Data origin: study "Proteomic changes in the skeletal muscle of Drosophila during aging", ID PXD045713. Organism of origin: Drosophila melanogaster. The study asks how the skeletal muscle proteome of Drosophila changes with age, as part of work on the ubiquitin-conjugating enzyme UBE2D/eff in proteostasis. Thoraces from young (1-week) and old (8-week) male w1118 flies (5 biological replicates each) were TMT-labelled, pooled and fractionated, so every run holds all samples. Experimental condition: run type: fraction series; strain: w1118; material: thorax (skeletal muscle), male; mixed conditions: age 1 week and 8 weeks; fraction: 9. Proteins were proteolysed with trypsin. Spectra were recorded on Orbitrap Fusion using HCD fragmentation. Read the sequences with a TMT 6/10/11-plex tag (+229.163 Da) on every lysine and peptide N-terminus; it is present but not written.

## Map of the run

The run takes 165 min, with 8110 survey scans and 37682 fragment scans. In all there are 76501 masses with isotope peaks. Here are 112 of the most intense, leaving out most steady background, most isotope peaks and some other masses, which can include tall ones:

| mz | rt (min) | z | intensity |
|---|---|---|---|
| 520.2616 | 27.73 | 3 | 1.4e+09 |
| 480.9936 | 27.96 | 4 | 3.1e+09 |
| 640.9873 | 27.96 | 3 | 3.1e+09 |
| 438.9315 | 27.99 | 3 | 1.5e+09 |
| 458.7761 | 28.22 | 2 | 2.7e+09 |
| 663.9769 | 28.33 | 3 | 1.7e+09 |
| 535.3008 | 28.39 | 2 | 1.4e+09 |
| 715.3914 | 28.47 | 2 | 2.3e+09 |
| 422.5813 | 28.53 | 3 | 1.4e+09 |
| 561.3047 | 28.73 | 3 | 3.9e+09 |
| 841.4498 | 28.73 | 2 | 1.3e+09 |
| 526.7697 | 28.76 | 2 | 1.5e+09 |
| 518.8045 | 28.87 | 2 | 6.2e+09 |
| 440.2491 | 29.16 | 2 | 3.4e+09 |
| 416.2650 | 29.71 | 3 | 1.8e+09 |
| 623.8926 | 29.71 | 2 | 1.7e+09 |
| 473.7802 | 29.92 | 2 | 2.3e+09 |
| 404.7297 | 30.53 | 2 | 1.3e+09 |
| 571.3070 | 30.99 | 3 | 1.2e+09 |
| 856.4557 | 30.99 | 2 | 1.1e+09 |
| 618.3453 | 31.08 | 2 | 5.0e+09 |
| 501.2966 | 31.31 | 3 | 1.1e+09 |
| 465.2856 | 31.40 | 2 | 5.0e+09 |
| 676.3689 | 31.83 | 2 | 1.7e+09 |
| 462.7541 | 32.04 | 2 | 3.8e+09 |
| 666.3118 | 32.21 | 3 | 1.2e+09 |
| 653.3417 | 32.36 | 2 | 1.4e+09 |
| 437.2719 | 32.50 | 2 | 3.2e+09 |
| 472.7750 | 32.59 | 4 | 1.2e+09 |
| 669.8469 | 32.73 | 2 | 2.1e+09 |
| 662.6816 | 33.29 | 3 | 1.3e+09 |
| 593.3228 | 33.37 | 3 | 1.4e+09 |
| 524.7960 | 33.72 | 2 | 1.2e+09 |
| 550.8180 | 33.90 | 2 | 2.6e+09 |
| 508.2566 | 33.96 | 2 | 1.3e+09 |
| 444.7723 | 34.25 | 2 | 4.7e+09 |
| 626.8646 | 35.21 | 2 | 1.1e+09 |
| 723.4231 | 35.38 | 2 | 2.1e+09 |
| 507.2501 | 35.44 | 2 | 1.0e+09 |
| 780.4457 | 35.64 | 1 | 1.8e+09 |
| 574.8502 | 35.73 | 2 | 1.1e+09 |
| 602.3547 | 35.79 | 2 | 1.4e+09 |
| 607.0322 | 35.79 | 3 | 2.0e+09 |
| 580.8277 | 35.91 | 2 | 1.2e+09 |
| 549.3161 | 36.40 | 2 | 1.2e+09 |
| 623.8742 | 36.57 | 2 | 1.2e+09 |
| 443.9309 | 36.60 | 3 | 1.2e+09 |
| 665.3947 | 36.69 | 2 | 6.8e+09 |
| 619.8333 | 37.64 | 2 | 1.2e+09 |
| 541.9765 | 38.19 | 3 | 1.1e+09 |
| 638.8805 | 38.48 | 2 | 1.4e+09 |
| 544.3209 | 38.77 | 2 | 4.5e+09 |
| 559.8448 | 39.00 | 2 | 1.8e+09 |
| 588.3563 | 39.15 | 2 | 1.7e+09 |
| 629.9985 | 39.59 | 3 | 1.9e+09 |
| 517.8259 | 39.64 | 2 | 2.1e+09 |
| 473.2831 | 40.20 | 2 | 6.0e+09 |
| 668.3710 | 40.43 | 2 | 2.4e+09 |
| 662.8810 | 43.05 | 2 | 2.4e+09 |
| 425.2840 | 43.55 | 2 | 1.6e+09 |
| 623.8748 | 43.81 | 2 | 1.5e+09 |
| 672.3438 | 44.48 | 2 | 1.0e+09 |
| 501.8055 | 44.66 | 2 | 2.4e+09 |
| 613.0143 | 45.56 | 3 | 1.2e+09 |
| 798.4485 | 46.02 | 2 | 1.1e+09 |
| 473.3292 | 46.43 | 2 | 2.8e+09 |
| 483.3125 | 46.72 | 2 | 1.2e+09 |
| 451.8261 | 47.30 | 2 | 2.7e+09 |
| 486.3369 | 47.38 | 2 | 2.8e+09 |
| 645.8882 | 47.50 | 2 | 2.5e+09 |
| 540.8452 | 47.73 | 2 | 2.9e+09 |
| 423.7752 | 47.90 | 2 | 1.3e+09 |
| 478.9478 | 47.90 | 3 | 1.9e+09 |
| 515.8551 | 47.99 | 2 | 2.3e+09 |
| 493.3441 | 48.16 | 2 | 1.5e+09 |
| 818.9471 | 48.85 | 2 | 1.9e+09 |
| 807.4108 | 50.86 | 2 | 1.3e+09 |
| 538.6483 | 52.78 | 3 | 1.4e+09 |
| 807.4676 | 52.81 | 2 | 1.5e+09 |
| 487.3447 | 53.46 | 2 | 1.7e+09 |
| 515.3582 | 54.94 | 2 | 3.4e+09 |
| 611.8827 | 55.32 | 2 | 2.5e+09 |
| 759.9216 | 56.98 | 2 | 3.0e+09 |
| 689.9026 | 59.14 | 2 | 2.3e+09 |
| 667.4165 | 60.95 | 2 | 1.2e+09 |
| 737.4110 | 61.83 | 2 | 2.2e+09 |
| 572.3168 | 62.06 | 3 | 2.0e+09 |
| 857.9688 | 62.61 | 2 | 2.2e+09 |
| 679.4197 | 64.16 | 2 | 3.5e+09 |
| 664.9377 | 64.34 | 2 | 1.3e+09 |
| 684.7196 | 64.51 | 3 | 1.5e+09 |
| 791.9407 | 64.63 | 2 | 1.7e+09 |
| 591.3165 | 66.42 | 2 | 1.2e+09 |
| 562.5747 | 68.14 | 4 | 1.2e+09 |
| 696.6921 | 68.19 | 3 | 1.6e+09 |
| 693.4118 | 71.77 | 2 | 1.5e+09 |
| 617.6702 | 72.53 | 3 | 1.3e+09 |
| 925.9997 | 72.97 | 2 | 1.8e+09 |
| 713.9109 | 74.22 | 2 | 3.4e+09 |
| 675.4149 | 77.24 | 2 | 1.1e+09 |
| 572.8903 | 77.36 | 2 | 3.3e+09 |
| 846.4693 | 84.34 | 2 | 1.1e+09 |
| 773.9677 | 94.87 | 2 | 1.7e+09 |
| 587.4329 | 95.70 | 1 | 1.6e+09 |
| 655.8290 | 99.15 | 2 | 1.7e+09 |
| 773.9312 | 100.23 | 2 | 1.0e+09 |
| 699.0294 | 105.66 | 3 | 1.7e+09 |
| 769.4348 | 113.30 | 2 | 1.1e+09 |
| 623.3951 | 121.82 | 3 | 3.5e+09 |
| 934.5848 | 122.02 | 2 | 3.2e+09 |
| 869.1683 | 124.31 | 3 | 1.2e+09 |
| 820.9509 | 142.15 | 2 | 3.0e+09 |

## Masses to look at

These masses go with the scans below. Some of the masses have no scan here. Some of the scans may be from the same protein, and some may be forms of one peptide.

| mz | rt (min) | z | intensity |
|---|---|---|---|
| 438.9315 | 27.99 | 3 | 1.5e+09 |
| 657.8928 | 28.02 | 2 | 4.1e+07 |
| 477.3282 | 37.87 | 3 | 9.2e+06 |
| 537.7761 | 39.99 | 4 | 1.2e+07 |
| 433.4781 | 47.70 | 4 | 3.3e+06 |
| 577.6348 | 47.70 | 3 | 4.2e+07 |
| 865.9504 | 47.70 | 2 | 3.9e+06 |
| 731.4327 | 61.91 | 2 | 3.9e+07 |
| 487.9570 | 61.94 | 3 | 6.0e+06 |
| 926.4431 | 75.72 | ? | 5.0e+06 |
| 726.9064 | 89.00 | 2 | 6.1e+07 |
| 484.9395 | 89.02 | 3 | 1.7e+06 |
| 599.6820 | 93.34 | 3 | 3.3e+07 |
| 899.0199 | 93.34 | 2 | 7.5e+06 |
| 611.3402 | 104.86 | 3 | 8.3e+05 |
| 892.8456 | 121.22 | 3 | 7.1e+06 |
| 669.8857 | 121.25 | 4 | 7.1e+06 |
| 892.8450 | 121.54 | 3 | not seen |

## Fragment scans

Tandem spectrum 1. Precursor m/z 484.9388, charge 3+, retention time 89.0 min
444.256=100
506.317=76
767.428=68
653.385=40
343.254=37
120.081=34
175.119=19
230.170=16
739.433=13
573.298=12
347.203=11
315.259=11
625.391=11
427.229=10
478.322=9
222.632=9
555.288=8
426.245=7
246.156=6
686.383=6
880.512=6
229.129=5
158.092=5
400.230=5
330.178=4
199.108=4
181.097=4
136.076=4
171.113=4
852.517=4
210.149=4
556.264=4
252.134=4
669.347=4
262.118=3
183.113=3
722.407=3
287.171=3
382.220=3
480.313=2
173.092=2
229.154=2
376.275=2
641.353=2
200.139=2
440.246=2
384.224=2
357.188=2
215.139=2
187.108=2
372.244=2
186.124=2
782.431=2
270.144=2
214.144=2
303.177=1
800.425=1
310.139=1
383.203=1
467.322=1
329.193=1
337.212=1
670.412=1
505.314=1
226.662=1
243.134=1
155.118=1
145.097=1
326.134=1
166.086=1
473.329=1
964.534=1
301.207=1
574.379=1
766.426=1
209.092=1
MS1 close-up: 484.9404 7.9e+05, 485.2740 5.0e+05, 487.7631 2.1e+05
Peak identities: y1 +R 175.12 | y2 +A 246.16 | y3 +T 347.20 | y4 +P 444.26 | y4^2 222.63 | y5 +E 573.30 | y6 +L 686.38 | y7 +N 800.43 | b1 +L 343.25 | b2 +Y 506.32 | b3 +F 653.39 | b4 +N 767.43 | b5 +L 880.51 | y1-NH3 158.09 | y2-NH3 229.13 | y3-H2O 329.19 | y3-NH3 330.18 | y4-H2O 426.25 | y4-NH3 427.23 | y5-H2O 555.29 | a1 315.26 | a2 478.32 | a3 625.39 | a4 739.43 | a5 852.52 | TA-CO internal 145.10 | PT-CO internal 171.11 | TA internal 173.09 | PT-H2O internal 181.10 | PT internal 199.11 | LE-CO internal 215.14 | LE internal 243.13 | PTA-H2O internal 252.13 | FN internal 262.12 | PTA internal 270.14 | Imm-F 120.08 | Imm-Y 136.08 | tag ion 230.17
Interpretation: LYFNLEPTAR (0.99)
Source protein: Gelsolin (Gel, Q07171)

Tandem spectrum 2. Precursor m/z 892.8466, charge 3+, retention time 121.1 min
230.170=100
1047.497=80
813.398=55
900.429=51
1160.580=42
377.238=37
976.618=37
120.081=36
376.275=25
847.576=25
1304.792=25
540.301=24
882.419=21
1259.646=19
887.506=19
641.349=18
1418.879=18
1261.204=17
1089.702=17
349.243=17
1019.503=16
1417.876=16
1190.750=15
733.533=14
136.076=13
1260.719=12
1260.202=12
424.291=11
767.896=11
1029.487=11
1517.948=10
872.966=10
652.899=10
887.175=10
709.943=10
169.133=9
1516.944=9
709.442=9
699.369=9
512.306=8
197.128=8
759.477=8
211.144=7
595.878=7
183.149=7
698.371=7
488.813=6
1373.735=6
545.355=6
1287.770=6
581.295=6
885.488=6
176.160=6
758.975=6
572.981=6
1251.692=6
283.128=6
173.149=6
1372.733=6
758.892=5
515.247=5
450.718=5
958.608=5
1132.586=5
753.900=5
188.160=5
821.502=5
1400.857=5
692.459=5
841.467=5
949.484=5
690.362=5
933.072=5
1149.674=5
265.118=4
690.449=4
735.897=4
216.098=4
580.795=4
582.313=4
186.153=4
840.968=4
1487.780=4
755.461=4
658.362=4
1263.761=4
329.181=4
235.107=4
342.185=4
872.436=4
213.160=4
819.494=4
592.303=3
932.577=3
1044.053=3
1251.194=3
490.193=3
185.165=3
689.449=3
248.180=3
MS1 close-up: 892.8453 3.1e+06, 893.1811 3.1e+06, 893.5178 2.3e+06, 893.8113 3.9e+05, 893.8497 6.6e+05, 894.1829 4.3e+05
Peak identities: y1 +K 376.28 | y2 +K 733.53 | y3 +N 847.58 | y3^2 424.29 | y4 +E 976.62 | y4^2 488.81 | y5 +I 1089.70 | y5^2 545.36 | y6 +T 1190.75 | y6^2 595.88 | y7 +N 1304.79 | y7^2 652.90 | y8 +L 1417.88 | y8^2 709.44 | y9 +V 1516.94 | y9^2 758.98 | y12^2 +SFI 932.58 | b1 +F 377.24 | b2 +Y 540.30 | b3 +T 641.35 | b4 +G 698.37 | b5 +D 813.40 | b6 +S 900.43 | b7 +F 1047.50 | b8 +I 1160.58 | b9 +V 1259.65 | b10 +L 1372.73 | y4-H2O 958.61 | y7-NH3 1287.77 | y8-NH3 1400.86 | b6-H2O 882.42 | b7-H2O 1029.49 | a1 349.24 | a2 512.31 | a6 872.44 | a7 1019.50 | a8 1132.59 | precursor-NH3^3 887.18 | IV-CO internal 185.17 | IV internal 213.16 | NT internal 216.10 | SF internal 235.11 | YT internal 265.12 | LNT internal 329.18 | Imm-F 120.08 | Imm-Y 136.08 | tag ion 230.17 | y8^2 13C 709.94 | y9^2 13C 759.48 | precursor-NH3^3 13C 887.51 | y12^2 13C 933.07 | b10 13C 1373.74 | y8 13C 1418.88 | y9 13C 1517.95
Interpretation: FYTGDSFIVLNTIENKK (0.99)
Source protein: Gelsolin (Gel, Q07171)

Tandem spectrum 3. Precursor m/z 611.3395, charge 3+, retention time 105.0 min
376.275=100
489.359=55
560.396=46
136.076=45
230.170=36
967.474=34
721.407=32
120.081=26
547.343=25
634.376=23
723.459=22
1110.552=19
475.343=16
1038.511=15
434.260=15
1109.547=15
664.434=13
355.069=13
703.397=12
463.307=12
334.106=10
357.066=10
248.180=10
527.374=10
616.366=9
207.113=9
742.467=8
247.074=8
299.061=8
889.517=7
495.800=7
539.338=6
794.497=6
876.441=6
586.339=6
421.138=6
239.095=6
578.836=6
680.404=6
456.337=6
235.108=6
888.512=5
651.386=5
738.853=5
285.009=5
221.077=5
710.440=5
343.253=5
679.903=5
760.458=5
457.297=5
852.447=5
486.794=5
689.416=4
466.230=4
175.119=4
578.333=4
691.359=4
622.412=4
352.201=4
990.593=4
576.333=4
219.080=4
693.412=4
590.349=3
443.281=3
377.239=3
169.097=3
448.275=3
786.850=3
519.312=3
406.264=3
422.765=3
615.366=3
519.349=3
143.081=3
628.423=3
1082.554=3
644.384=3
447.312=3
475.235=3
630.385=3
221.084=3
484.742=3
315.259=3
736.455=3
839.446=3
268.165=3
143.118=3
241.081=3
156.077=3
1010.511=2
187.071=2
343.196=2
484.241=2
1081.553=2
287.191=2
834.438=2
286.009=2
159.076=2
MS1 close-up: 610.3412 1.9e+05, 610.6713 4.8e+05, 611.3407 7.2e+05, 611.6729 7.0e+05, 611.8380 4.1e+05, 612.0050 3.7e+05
Peak identities: y1 +K 376.28 | y2 +I 489.36 | y3 +A 560.40 | y4 +Y 723.46 | y5 +A 794.50 | b1 +G 287.19 | b2 +F 434.26 | b3 +L 547.34 | b4 +S 634.38 | b5 +S 721.41 | b6 +M 852.45 | b7 +D 967.47 | b8 +A 1038.51 | b9 +A 1109.55 | y11-NH3^2 691.36 | b4-H2O 616.37 | b5-H2O 703.40 | b6-H2O 834.44 | a2 406.26 | a3 519.35 | a5 693.41 | a8 1010.51 | a9 1081.55 | AA internal 143.08 | DA-CO internal 159.08 | DA internal 187.07 | AY-CO internal 207.11 | SM internal 219.08 | AY internal 235.11 | MD internal 247.07 | SMD internal 334.11 | SSMD internal 421.14 | Imm-F 120.08 | Imm-Y 136.08 | tag ion 230.17 | a9 13C 1082.55 | b9 13C 1110.55
Interpretation: GFLSSMDAAYAIK (0.99)
Source protein: [F-actin]-monooxygenase Mical (Mical, Q86BA1)

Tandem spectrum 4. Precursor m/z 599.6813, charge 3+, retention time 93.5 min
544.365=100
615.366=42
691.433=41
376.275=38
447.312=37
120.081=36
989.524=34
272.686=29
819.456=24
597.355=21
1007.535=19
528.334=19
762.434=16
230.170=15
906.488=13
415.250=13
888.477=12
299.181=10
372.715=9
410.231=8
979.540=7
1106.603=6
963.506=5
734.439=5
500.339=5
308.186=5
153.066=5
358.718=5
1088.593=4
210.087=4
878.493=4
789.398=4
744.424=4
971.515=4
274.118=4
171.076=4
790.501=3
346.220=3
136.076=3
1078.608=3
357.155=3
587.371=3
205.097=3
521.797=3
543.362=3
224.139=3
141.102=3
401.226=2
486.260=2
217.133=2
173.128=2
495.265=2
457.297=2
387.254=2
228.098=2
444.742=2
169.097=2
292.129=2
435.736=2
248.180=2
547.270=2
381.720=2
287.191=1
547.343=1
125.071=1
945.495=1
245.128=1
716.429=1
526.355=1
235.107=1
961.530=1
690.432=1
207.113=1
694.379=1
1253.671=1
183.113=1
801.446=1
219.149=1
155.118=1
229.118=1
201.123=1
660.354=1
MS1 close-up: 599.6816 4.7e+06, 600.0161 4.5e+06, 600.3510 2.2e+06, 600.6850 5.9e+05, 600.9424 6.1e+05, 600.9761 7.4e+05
Peak identities: y1 +K 376.28 | y2 +A 447.31 | y3 +P 544.37 | y3^2 272.69 | y4 +F 691.43 | y4^2 346.22 | y5 +V 790.50 | b1 +G 287.19 | b2 +Q 415.25 | b3 +L 528.33 | b4 +S 615.37 | b5 +F 762.43 | b6 +G 819.46 | b7 +S 906.49 | b8 +T 1007.54 | b9 +V 1106.60 | b10 +F 1253.67 | y3-H2O 526.36 | b4-H2O 597.36 | b5-H2O 744.42 | b6-H2O 801.45 | b7-H2O 888.48 | b8-H2O 989.52 | b9-H2O 1088.59 | a2 387.25 | a3 500.34 | a4 587.37 | a5 734.44 | a7 878.49 | a8 979.54 | a9 1078.61 | PA-CO internal 141.10 | PA internal 169.10 | LS-CO internal 173.13 | LS-H2O internal 183.11 | LS internal 201.12 | FG internal 205.10 | SF-CO internal 207.11 | FP-CO internal 217.13 | SF internal 235.11 | FP internal 245.13 | SFG-H2O internal 274.12 | SFG internal 292.13 | Imm-F 120.08 | tag ion 230.17
Interpretation: GQLSFGSTVFPAK (0.99)
Source protein: Xaa-Pro aminopeptidase ApepP (ApepP, Q9VJG0)

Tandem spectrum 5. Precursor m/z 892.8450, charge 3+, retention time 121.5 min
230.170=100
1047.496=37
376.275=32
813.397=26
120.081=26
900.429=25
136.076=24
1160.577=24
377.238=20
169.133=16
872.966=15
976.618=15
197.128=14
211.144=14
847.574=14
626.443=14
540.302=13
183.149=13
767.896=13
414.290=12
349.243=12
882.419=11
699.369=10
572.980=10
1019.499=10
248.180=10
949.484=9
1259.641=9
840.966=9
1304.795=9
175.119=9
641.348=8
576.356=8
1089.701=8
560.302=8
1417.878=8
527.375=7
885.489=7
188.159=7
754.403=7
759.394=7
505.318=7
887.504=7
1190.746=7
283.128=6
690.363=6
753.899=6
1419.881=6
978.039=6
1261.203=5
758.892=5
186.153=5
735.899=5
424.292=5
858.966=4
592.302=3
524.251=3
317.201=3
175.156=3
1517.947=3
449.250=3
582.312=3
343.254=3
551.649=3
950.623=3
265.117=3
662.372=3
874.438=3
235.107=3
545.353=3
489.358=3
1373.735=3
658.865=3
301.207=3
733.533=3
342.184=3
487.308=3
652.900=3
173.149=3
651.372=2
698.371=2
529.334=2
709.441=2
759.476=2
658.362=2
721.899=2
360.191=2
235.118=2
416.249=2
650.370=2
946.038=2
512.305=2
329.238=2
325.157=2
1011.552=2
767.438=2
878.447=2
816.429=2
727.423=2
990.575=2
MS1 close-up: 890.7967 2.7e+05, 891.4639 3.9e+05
Same precursor as scan 2 and at about the same time. Recurring here: that scan's y4, y5, y5^2, y6, y7, y7^2, y8 and y8^2.
Peak identities: y1 +K 376.28 | y2 +K 733.53 | y3 +N 847.57 | y3^2 424.29 | y4 +E 976.62 | y5 +I 1089.70 | y5^2 545.35 | y6 +T 1190.75 | y7 +N 1304.80 | y7^2 652.90 | y8 +L 1417.88 | y8^2 709.44 | y16^3 767.44 | b1 +F 377.24 | b2 +Y 540.30 | b3 +T 641.35 | b4 +G 698.37 | b5 +D 813.40 | b6 +S 900.43 | b7 +F 1047.50 | b8 +I 1160.58 | b9 +V 1259.64 | b6-H2O 882.42 | a1 349.24 | a2 512.31 | a7 1019.50 | SF internal 235.11 | YT internal 265.12 | Imm-F 120.08 | Imm-Y 136.08 | tag ion 230.17
Interpretation: FYTGDSFIVLNTIENKK (0.99)
Source protein: Gelsolin (Gel, Q07171)

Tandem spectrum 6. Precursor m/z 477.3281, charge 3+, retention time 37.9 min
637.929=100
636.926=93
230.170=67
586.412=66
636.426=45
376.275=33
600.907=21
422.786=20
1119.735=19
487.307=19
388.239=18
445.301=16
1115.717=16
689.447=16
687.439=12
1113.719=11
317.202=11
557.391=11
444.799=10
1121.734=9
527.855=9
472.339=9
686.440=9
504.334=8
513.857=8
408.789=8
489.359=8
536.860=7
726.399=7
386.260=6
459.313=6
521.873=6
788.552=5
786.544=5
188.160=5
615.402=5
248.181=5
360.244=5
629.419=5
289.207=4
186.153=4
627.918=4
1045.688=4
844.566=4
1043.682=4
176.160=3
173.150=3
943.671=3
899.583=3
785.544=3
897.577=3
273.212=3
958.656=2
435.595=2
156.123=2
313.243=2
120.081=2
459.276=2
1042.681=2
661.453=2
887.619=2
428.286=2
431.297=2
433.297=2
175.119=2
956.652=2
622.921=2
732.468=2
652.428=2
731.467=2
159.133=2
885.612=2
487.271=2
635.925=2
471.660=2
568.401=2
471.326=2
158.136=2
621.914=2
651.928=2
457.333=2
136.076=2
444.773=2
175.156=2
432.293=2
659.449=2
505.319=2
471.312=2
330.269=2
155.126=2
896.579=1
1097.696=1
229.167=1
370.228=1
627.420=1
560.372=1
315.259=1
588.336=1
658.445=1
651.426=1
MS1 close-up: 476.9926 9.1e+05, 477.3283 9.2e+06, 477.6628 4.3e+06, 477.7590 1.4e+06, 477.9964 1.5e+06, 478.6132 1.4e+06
Peak identities: y1 +K 376.28 | y2 +I 489.36 | y3 +P 586.41 | y4 +K 943.67 | y4^2 472.34 | y5^2 +V 521.87 | y6^2 +A 557.39 | b1 +S 317.20 | b2 +A 388.24 | b3 +V 487.31 | b4 +K 844.57 | b4^2 422.79 | b5^2 +P 471.31 | b6^2 +I 527.86 | y3-H2O 568.40 | b2-H2O 370.23 | a1 289.21 | a2 360.24 | a3 459.31 | precursor-H2O^3 471.33 | tag ion 230.17 | precursor-H2O^3 13C 471.66
Interpretation: SAVKPIK (0.99)
Source protein: Transporter (GlyT, Q9W1J0)

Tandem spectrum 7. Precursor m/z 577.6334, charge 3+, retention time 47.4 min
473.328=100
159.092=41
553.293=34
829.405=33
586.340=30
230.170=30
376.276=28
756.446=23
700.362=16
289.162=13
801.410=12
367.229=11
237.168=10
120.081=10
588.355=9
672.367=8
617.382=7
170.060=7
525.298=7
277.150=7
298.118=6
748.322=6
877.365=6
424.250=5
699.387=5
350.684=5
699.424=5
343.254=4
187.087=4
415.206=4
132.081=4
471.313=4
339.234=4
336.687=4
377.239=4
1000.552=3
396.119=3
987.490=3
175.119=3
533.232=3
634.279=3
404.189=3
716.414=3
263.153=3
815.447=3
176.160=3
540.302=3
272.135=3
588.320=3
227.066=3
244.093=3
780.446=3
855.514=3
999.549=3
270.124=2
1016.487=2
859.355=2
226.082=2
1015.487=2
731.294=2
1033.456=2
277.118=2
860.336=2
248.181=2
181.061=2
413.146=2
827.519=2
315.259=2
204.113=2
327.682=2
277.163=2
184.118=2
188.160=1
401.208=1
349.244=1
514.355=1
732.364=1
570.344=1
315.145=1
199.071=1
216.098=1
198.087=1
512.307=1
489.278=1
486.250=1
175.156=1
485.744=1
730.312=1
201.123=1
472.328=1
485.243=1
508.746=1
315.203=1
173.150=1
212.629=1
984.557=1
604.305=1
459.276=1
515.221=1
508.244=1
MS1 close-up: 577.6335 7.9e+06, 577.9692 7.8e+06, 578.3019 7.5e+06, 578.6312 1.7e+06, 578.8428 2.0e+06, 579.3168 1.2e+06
Peak identities: y1 +K 376.28 | y2 +P 473.33 | y2^2 237.17 | y3 +D 588.36 | y4 +Q 716.41 | b1 +H 367.23 | b1^2 184.12 | b2 +G 424.25 | b2^2 212.63 | b3 +E 553.29 | b3^2 277.15 | b4 +F 700.36 | b4^2 350.68 | b5 +E 829.41 | b5^2 415.21 | b6 +W 1015.49 | b6^2 508.24 | y3-H2O 570.34 | y4-NH3 699.39 | a1 339.23 | a3 525.30 | a4 672.37 | a5 801.41 | a6 987.49 | QD-CO internal 216.10 | QD internal 244.09 | EF internal 277.12 | WQ internal 315.15 | Imm-F 120.08 | Imm-W 159.09 | tag ion 230.17 | b6^2 13C 508.75 | b6 13C 1016.49
Interpretation: HGEFEWQDPK (0.99)
Source protein: Adrenodoxin-like protein 1, mitochondrial (Fdx1, P37193)

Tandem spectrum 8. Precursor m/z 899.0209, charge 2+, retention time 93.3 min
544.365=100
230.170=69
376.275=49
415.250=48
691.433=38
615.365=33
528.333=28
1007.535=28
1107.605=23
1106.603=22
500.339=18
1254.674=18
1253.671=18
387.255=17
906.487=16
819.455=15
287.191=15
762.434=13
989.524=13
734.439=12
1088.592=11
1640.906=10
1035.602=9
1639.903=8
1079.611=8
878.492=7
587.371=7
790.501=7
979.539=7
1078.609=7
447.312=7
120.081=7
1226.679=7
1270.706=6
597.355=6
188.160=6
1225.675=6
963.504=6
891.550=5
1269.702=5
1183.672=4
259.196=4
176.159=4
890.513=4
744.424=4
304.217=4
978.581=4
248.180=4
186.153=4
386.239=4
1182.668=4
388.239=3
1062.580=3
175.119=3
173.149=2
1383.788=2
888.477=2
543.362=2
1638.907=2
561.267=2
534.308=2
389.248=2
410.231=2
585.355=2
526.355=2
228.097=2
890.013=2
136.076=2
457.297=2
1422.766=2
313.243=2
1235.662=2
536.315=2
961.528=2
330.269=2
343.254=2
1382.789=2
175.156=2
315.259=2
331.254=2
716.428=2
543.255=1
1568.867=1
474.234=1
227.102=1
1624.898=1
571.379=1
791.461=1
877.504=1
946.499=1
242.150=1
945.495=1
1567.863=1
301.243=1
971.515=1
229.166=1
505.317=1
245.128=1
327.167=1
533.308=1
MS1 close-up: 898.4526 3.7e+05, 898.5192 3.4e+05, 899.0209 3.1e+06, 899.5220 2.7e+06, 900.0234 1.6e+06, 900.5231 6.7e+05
The same neutral mass as scan 4, in a different charge state and at about the same time. Recurring here: that scan's b8, b9, b10, y1, y2, y3, y4 and y5.
Peak identities: y1 +K 376.28 | y2 +A 447.31 | y3 +P 544.37 | y4 +F 691.43 | y5 +V 790.50 | y6 +T 891.55 | y7 +S 978.58 | y8 +G 1035.60 | y9 +F 1182.67 | y10 +S 1269.70 | y11 +L 1382.79 | b1 +G 287.19 | b2 +Q 415.25 | b3 +L 528.33 | b4 +S 615.37 | b5 +F 762.43 | b6 +G 819.46 | b7 +S 906.49 | b8 +T 1007.54 | b9 +V 1106.60 | b10 +F 1253.67 | y3-H2O 526.36 | b4-H2O 597.36 | b5-H2O 744.42 | b7-H2O 888.48 | b8-H2O 989.52 | b9-H2O 1088.59 | b10-H2O 1235.66 | a1 259.20 | a2 387.26 | a3 500.34 | a4 587.37 | a5 734.44 | a6 791.46 | a7 878.49 | a8 979.54 | a9 1078.61 | a10 1225.68 | precursor-H2O^2 890.01 | QL internal 242.15 | FP internal 245.13 | Imm-F 120.08 | tag ion 230.17 | a9 13C 1079.61 | b9 13C 1107.61 | y9 13C 1183.67 | a10 13C 1226.68 | b10 13C 1254.67 | y10 13C 1270.71 | y11 13C 1383.79
Interpretation: GQLSFGSTVFPAK (0.99)
Source protein: Xaa-Pro aminopeptidase ApepP (ApepP, Q9VJG0)

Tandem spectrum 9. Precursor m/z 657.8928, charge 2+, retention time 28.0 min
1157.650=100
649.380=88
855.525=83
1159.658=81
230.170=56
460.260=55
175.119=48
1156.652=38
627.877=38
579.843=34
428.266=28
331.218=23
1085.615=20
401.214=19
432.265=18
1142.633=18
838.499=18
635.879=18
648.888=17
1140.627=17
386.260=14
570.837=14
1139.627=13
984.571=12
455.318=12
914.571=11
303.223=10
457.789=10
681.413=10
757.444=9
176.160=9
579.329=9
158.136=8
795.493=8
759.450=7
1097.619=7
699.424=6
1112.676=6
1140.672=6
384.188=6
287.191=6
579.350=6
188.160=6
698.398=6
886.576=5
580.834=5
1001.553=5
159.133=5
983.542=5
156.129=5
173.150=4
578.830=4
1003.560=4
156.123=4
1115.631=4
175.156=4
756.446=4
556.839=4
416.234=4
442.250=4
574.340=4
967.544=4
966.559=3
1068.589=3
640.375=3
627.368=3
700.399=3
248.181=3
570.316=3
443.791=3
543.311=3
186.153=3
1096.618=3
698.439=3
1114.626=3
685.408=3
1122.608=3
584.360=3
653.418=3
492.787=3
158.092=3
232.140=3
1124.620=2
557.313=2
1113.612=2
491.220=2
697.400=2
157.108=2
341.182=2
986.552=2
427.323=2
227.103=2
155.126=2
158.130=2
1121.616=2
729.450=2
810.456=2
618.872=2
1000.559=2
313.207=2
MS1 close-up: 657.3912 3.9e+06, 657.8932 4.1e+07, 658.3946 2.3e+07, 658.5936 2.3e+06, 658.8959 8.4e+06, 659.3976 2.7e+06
Peak identities: y1 +R 175.12 | y3 +PE 401.21 | y5 +PK 855.53 | y5^2 428.27 | y6 +E 984.57 | y6^2 492.79 | b1 +T 331.22 | b2 +E 460.26 | b3 +P 557.31 | b4 +K 914.57 | b4^2 457.79 | b6 +PE 1140.67 | b6^2 570.84 | y1-H2O 157.11 | y1-NH3 158.09 | y3-NH3 384.19 | y5-NH3 838.50 | y6-H2O 966.56 | y6-NH3 967.54 | b2-H2O 442.25 | a1 303.22 | a2 432.27 | a4 886.58 | a6 1112.68 | precursor-H2O^2 648.89 | precursor-NH3^2 649.38 | EP internal 227.10 | PK-CO internal 427.32 | PK internal 455.32 | EPK internal 584.36 | EPKP internal 681.41 | tag ion 230.17
Interpretation: TEPKPER (0.85)
Source protein: MICOS complex subunit (Mic26-27, Q9VEY5)

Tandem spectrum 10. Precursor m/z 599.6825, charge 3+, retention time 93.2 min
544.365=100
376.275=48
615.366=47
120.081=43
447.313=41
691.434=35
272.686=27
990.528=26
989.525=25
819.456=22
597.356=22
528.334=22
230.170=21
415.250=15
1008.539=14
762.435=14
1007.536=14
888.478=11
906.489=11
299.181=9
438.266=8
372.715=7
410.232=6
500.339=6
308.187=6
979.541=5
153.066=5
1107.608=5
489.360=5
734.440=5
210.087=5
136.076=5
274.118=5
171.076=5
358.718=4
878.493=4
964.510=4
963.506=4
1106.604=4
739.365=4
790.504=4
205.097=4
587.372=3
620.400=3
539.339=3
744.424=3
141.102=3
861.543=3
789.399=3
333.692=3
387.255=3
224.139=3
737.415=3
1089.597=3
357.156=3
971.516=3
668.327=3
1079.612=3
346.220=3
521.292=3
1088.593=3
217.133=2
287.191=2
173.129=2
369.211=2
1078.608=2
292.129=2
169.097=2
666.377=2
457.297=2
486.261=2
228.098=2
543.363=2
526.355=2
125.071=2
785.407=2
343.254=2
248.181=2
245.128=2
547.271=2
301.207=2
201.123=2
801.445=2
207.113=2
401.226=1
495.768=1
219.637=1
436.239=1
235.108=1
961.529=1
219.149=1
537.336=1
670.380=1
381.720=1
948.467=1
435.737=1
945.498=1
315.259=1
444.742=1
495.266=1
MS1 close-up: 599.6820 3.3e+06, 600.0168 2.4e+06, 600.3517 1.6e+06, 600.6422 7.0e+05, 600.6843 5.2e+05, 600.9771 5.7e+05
Same neutral mass as scan 8, in a different charge state and at about the same time. Shared peaks include scan 8's b7, b8, b9, y1, y2, y3, y4 and y5.
Peak identities: y1 +K 376.28 | y2 +A 447.31 | y3 +P 544.37 | y3^2 272.69 | y4 +F 691.43 | y4^2 346.22 | y5 +V 790.50 | b1 +G 287.19 | b2 +Q 415.25 | b3 +L 528.33 | b4 +S 615.37 | b5 +F 762.44 | b6 +G 819.46 | b7 +S 906.49 | b8 +T 1007.54 | b9 +V 1106.60 | y3-H2O 526.36 | b4-H2O 597.36 | b5-H2O 744.42 | b6-H2O 801.45 | b7-H2O 888.48 | b8-H2O 989.53 | b9-H2O 1088.59 | a2 387.26 | a3 500.34 | a4 587.37 | a5 734.44 | a7 878.49 | a8 979.54 | a9 1078.61 | PA-CO internal 141.10 | PA internal 169.10 | LS-CO internal 173.13 | LS internal 201.12 | FG internal 205.10 | SF-CO internal 207.11 | FP-CO internal 217.13 | SF internal 235.11 | FP internal 245.13 | SFG-H2O internal 274.12 | SFG internal 292.13 | Imm-F 120.08 | tag ion 230.17 | b8-H2O 13C 990.53 | b8 13C 1008.54 | a9 13C 1079.61 | b9-H2O 13C 1089.60 | b9 13C 1107.61
Interpretation: GQLSFGSTVFPAK (0.99)
Source protein: Xaa-Pro aminopeptidase ApepP (ApepP, Q9VJG0)
Probably co-isolated: SFGM[Oxidation]AIYDMYK [z=3] - b3 521.29 | y2 539.34 | b4 668.33 | y3 670.38 | b5 739.37 | y4 785.41 | y5 948.47

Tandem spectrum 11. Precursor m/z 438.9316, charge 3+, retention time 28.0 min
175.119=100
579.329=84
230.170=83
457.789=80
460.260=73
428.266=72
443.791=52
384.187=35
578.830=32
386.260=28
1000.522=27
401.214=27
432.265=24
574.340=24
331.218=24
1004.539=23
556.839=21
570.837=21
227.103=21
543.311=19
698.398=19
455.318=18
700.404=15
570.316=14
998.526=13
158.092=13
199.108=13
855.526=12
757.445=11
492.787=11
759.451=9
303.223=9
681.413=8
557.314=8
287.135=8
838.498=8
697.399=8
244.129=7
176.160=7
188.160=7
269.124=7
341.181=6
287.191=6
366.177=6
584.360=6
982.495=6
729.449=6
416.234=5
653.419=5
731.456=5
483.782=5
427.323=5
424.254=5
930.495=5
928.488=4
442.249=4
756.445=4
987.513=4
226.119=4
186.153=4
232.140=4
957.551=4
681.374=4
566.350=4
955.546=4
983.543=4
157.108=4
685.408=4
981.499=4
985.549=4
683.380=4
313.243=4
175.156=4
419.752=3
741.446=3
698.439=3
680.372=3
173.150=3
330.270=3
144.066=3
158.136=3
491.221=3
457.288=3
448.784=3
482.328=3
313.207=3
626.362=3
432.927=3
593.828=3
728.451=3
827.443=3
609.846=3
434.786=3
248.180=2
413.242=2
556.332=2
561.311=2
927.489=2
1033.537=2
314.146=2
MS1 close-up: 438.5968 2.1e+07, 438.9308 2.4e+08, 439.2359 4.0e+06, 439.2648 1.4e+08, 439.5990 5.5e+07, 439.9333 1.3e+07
Same neutral mass as scan 9, in a different charge state and at about the same time. Recurring here: that scan's b3, b4^2, b6^2, y1, y3, y5, y5^2 and y6^2.
Peak identities: y1 +R 175.12 | y3 +PE 401.21 | y5 +PK 855.53 | y5^2 428.27 | y6^2 +E 492.79 | b1 +T 331.22 | b2 +E 460.26 | b3 +P 557.31 | b4^2 +K 457.79 | b6^2 +PE 570.84 | y1-H2O 157.11 | y1-NH3 158.09 | y2-NH3 287.14 | y3-NH3 384.19 | y4-NH3 741.45 | y5-NH3 838.50 | y5-NH3^2 419.75 | y6-H2O^2 483.78 | b2-H2O 442.25 | b4-H2O^2 448.78 | a1 303.22 | a2 432.27 | precursor-H2O^3 432.93 | EP-CO internal 199.11 | EP internal 227.10 | PK-CO internal 427.32 | PK internal 455.32 | EPK-H2O internal 566.35 | EPK internal 584.36 | EPKP internal 681.41 | tag ion 230.17
Interpretation: TEPKPER (0.98)
Source protein: MICOS complex subunit (Mic26-27, Q9VEY5)

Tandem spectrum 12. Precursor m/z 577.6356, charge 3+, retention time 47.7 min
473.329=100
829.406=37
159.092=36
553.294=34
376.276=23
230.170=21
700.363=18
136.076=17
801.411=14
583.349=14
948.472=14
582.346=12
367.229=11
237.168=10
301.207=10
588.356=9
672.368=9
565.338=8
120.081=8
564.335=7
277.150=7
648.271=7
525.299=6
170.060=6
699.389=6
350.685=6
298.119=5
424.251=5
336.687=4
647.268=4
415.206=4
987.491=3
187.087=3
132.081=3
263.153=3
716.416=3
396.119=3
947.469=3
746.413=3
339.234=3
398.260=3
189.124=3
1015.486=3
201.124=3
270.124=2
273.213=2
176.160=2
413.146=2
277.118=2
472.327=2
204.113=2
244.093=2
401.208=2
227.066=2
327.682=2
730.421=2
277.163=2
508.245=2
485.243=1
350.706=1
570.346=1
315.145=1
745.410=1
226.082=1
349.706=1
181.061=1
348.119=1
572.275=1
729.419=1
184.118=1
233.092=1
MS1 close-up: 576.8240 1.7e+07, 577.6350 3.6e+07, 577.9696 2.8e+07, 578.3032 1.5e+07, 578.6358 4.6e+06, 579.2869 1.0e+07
Same precursor as scan 7 and at about the same time. The peaks in common include scan 7's b5^2, b6, b6^2, y1, y2, y2^2, y3 and y4.
Peak identities: y1 +K 376.28 | y2 +P 473.33 | y2^2 237.17 | y3 +D 588.36 | y4 +Q 716.42 | b1 +H 367.23 | b1^2 184.12 | b2 +G 424.25 | b3 +E 553.29 | b3^2 277.15 | b4 +F 700.36 | b4^2 350.69 | b5 +E 829.41 | b5^2 415.21 | b6 +W 1015.49 | b6^2 508.25 | b7^2 +Q 572.28 | y3-H2O 570.35 | y4-NH3 699.39 | y4-H2O^2 349.71 | a1 339.23 | a3 525.30 | a4 672.37 | a5 801.41 | a6 987.49 | QD internal 244.09 | EF internal 277.12 | WQ internal 315.15 | Imm-F 120.08 | Imm-W 159.09 | tag ion 230.17
Interpretation: HGEFEWQDPK (0.99)
Source protein: Adrenodoxin-like protein 1, mitochondrial (Fdx1, P37193)

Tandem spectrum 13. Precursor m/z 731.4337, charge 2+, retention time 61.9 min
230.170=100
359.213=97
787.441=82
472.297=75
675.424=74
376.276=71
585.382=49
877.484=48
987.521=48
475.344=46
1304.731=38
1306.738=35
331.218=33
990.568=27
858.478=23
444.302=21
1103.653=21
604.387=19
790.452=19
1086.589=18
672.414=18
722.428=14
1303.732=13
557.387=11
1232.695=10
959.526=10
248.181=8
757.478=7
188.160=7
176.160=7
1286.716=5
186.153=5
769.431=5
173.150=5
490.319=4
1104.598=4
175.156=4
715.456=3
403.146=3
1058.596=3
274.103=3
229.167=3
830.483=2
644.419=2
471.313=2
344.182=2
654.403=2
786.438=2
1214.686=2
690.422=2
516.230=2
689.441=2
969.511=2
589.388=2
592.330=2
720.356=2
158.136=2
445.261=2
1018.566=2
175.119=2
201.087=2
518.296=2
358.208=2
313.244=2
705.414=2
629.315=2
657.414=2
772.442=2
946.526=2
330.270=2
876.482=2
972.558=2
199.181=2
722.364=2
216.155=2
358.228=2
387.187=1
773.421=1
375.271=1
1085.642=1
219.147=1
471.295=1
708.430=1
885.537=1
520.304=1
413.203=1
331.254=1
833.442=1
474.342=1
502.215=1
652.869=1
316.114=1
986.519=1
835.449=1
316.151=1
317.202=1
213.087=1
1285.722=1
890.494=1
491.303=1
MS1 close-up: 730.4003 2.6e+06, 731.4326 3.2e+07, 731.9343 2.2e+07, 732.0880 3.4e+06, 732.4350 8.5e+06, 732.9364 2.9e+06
Peak identities: y1 +K 376.28 | y2 +V 475.34 | y3 +E 604.39 | y4 +A 675.42 | y5 +D 790.45 | y6 +S 877.48 | y7 +L 990.57 | y8 +L 1103.65 | b1 +E 359.21 | b2 +L 472.30 | b3 +L 585.38 | b4 +S 672.41 | b5 +D 787.44 | b6 +A 858.48 | b7 +E 987.52 | b8 +V 1086.59 | y4-H2O 657.41 | y5-H2O 772.44 | y5-NH3 773.42 | y7-H2O 972.56 | y8-H2O 1085.64 | b4-H2O 654.40 | b5-H2O 769.43 | b7-H2O 969.51 | a1 331.22 | a2 444.30 | a3 557.39 | a4 644.42 | a6 830.48 | a7 959.53 | a8 1058.60 | precursor-H2O^2 722.43 | AE internal 201.09 | SDA internal 274.10 | DAE internal 316.11 | LSD internal 316.15 | LSDA internal 387.19 | SDAE internal 403.15 | tag ion 230.17
Interpretation: ELLSDAEVK (0.99)
Source protein: Xaa-Pro aminopeptidase ApepP (ApepP, Q9VJG0)

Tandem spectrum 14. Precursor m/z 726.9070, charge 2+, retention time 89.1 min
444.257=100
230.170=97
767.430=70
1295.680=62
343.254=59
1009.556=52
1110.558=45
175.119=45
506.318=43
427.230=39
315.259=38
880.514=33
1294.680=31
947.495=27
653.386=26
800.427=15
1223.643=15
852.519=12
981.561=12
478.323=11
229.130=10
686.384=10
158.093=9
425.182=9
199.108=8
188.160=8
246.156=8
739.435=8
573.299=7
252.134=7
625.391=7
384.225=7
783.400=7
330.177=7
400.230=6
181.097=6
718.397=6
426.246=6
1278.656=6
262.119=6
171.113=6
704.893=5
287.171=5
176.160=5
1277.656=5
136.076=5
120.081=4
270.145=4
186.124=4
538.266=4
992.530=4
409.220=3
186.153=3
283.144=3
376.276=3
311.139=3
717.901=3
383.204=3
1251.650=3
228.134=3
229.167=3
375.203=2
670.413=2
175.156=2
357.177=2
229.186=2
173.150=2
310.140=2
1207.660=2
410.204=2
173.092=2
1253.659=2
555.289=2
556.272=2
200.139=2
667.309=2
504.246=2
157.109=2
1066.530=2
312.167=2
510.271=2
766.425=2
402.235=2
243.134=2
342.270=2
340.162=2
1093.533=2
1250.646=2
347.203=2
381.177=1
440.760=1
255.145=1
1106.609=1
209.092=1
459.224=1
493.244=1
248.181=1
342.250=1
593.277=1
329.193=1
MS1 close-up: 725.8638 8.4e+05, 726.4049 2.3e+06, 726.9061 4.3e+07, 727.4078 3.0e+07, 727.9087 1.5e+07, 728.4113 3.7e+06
The same neutral mass as scan 1, at another charge and at about the same time. Recurring here: scan 1's b5, y1, y2, y3, y4, y5, y6 and y7.
Peak identities: y1 +R 175.12 | y2 +A 246.16 | y3 +T 347.20 | y4 +P 444.26 | y5 +E 573.30 | y6 +L 686.38 | y7 +N 800.43 | y8 +F 947.50 | y9 +Y 1110.56 | b1 +L 343.25 | b2 +Y 506.32 | b3 +F 653.39 | b4 +N 767.43 | b5 +L 880.51 | b6 +E 1009.56 | b7 +P 1106.61 | b8 +T 1207.66 | y1-H2O 157.11 | y1-NH3 158.09 | y2-NH3 229.13 | y3-H2O 329.19 | y3-NH3 330.18 | y4-H2O 426.25 | y4-NH3 427.23 | y5-H2O 555.29 | y5-NH3 556.27 | y7-NH3 783.40 | y9-NH3 1093.53 | b6-NH3 992.53 | a1 315.26 | a2 478.32 | a3 625.39 | a4 739.44 | a5 852.52 | a6 981.56 | precursor-H2O^2 717.90 | precursor-NH3^2 718.40 | PT-CO internal 171.11 | TA internal 173.09 | PT-H2O internal 181.10 | PT internal 199.11 | NL-CO internal 200.14 | NL internal 228.13 | LE internal 243.13 | PTA-H2O internal 252.13 | FN internal 262.12 | PTA internal 270.15 | YF-CO internal 283.14 | YF internal 311.14 | NLE internal 357.18 | FNL internal 375.20 | YFN internal 425.18 | FNLE internal 504.25 | YFNL internal 538.27 | Imm-F 120.08 | Imm-Y 136.08 | tag ion 230.17
Interpretation: LYFNLEPTAR (0.99)
Source protein: Gelsolin (Gel, Q07171)

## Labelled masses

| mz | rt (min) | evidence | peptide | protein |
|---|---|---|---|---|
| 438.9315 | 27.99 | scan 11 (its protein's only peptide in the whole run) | TEPKPER | Mic26-27 (rests on one peptide) |
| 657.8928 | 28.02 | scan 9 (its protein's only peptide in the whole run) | TEPKPER | Mic26-27 (rests on one peptide) |
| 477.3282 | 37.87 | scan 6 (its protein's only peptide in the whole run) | SAVKPIK | GlyT (rests on one peptide) |
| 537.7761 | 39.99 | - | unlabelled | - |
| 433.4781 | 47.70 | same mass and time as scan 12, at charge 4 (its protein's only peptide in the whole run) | HGEFEWQDPK | Fdx1 (rests on one peptide) |
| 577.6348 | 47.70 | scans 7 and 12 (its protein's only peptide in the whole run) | HGEFEWQDPK | Fdx1 (rests on one peptide) |
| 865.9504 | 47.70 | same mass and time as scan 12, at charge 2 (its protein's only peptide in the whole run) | HGEFEWQDPK | Fdx1 (rests on one peptide) |
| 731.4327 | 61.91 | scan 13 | ELLSDAEVK | ApepP |
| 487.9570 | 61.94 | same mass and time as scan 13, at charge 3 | ELLSDAEVK | ApepP |
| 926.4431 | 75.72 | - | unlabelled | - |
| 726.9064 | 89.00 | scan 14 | LYFNLEPTAR | Gel |
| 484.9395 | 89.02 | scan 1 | LYFNLEPTAR | Gel |
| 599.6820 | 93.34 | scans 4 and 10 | GQLSFGSTVFPAK | ApepP |
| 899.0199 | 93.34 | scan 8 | GQLSFGSTVFPAK | ApepP |
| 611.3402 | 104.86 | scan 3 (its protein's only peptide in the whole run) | GFLSSMDAAYAIK | Mical (rests on one peptide) |
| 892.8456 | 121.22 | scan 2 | FYTGDSFIVLNTIENKK | Gel |
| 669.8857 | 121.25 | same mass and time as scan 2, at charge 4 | FYTGDSFIVLNTIENKK | Gel |
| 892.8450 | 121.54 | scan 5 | FYTGDSFIVLNTIENKK | Gel |

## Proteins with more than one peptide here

- Scans 1, 2, 5 and 14: 2 peptides of Gelsolin (Gel, Q07171). These scans cover residues 93-109 and 738-747 of its 798 residues.
- Scans 4, 8, 10 and 13: 2 peptides of Xaa-Pro aminopeptidase ApepP (ApepP, Q9VJG0). These scans cover residues 443-455 and 569-577 of its 613 residues.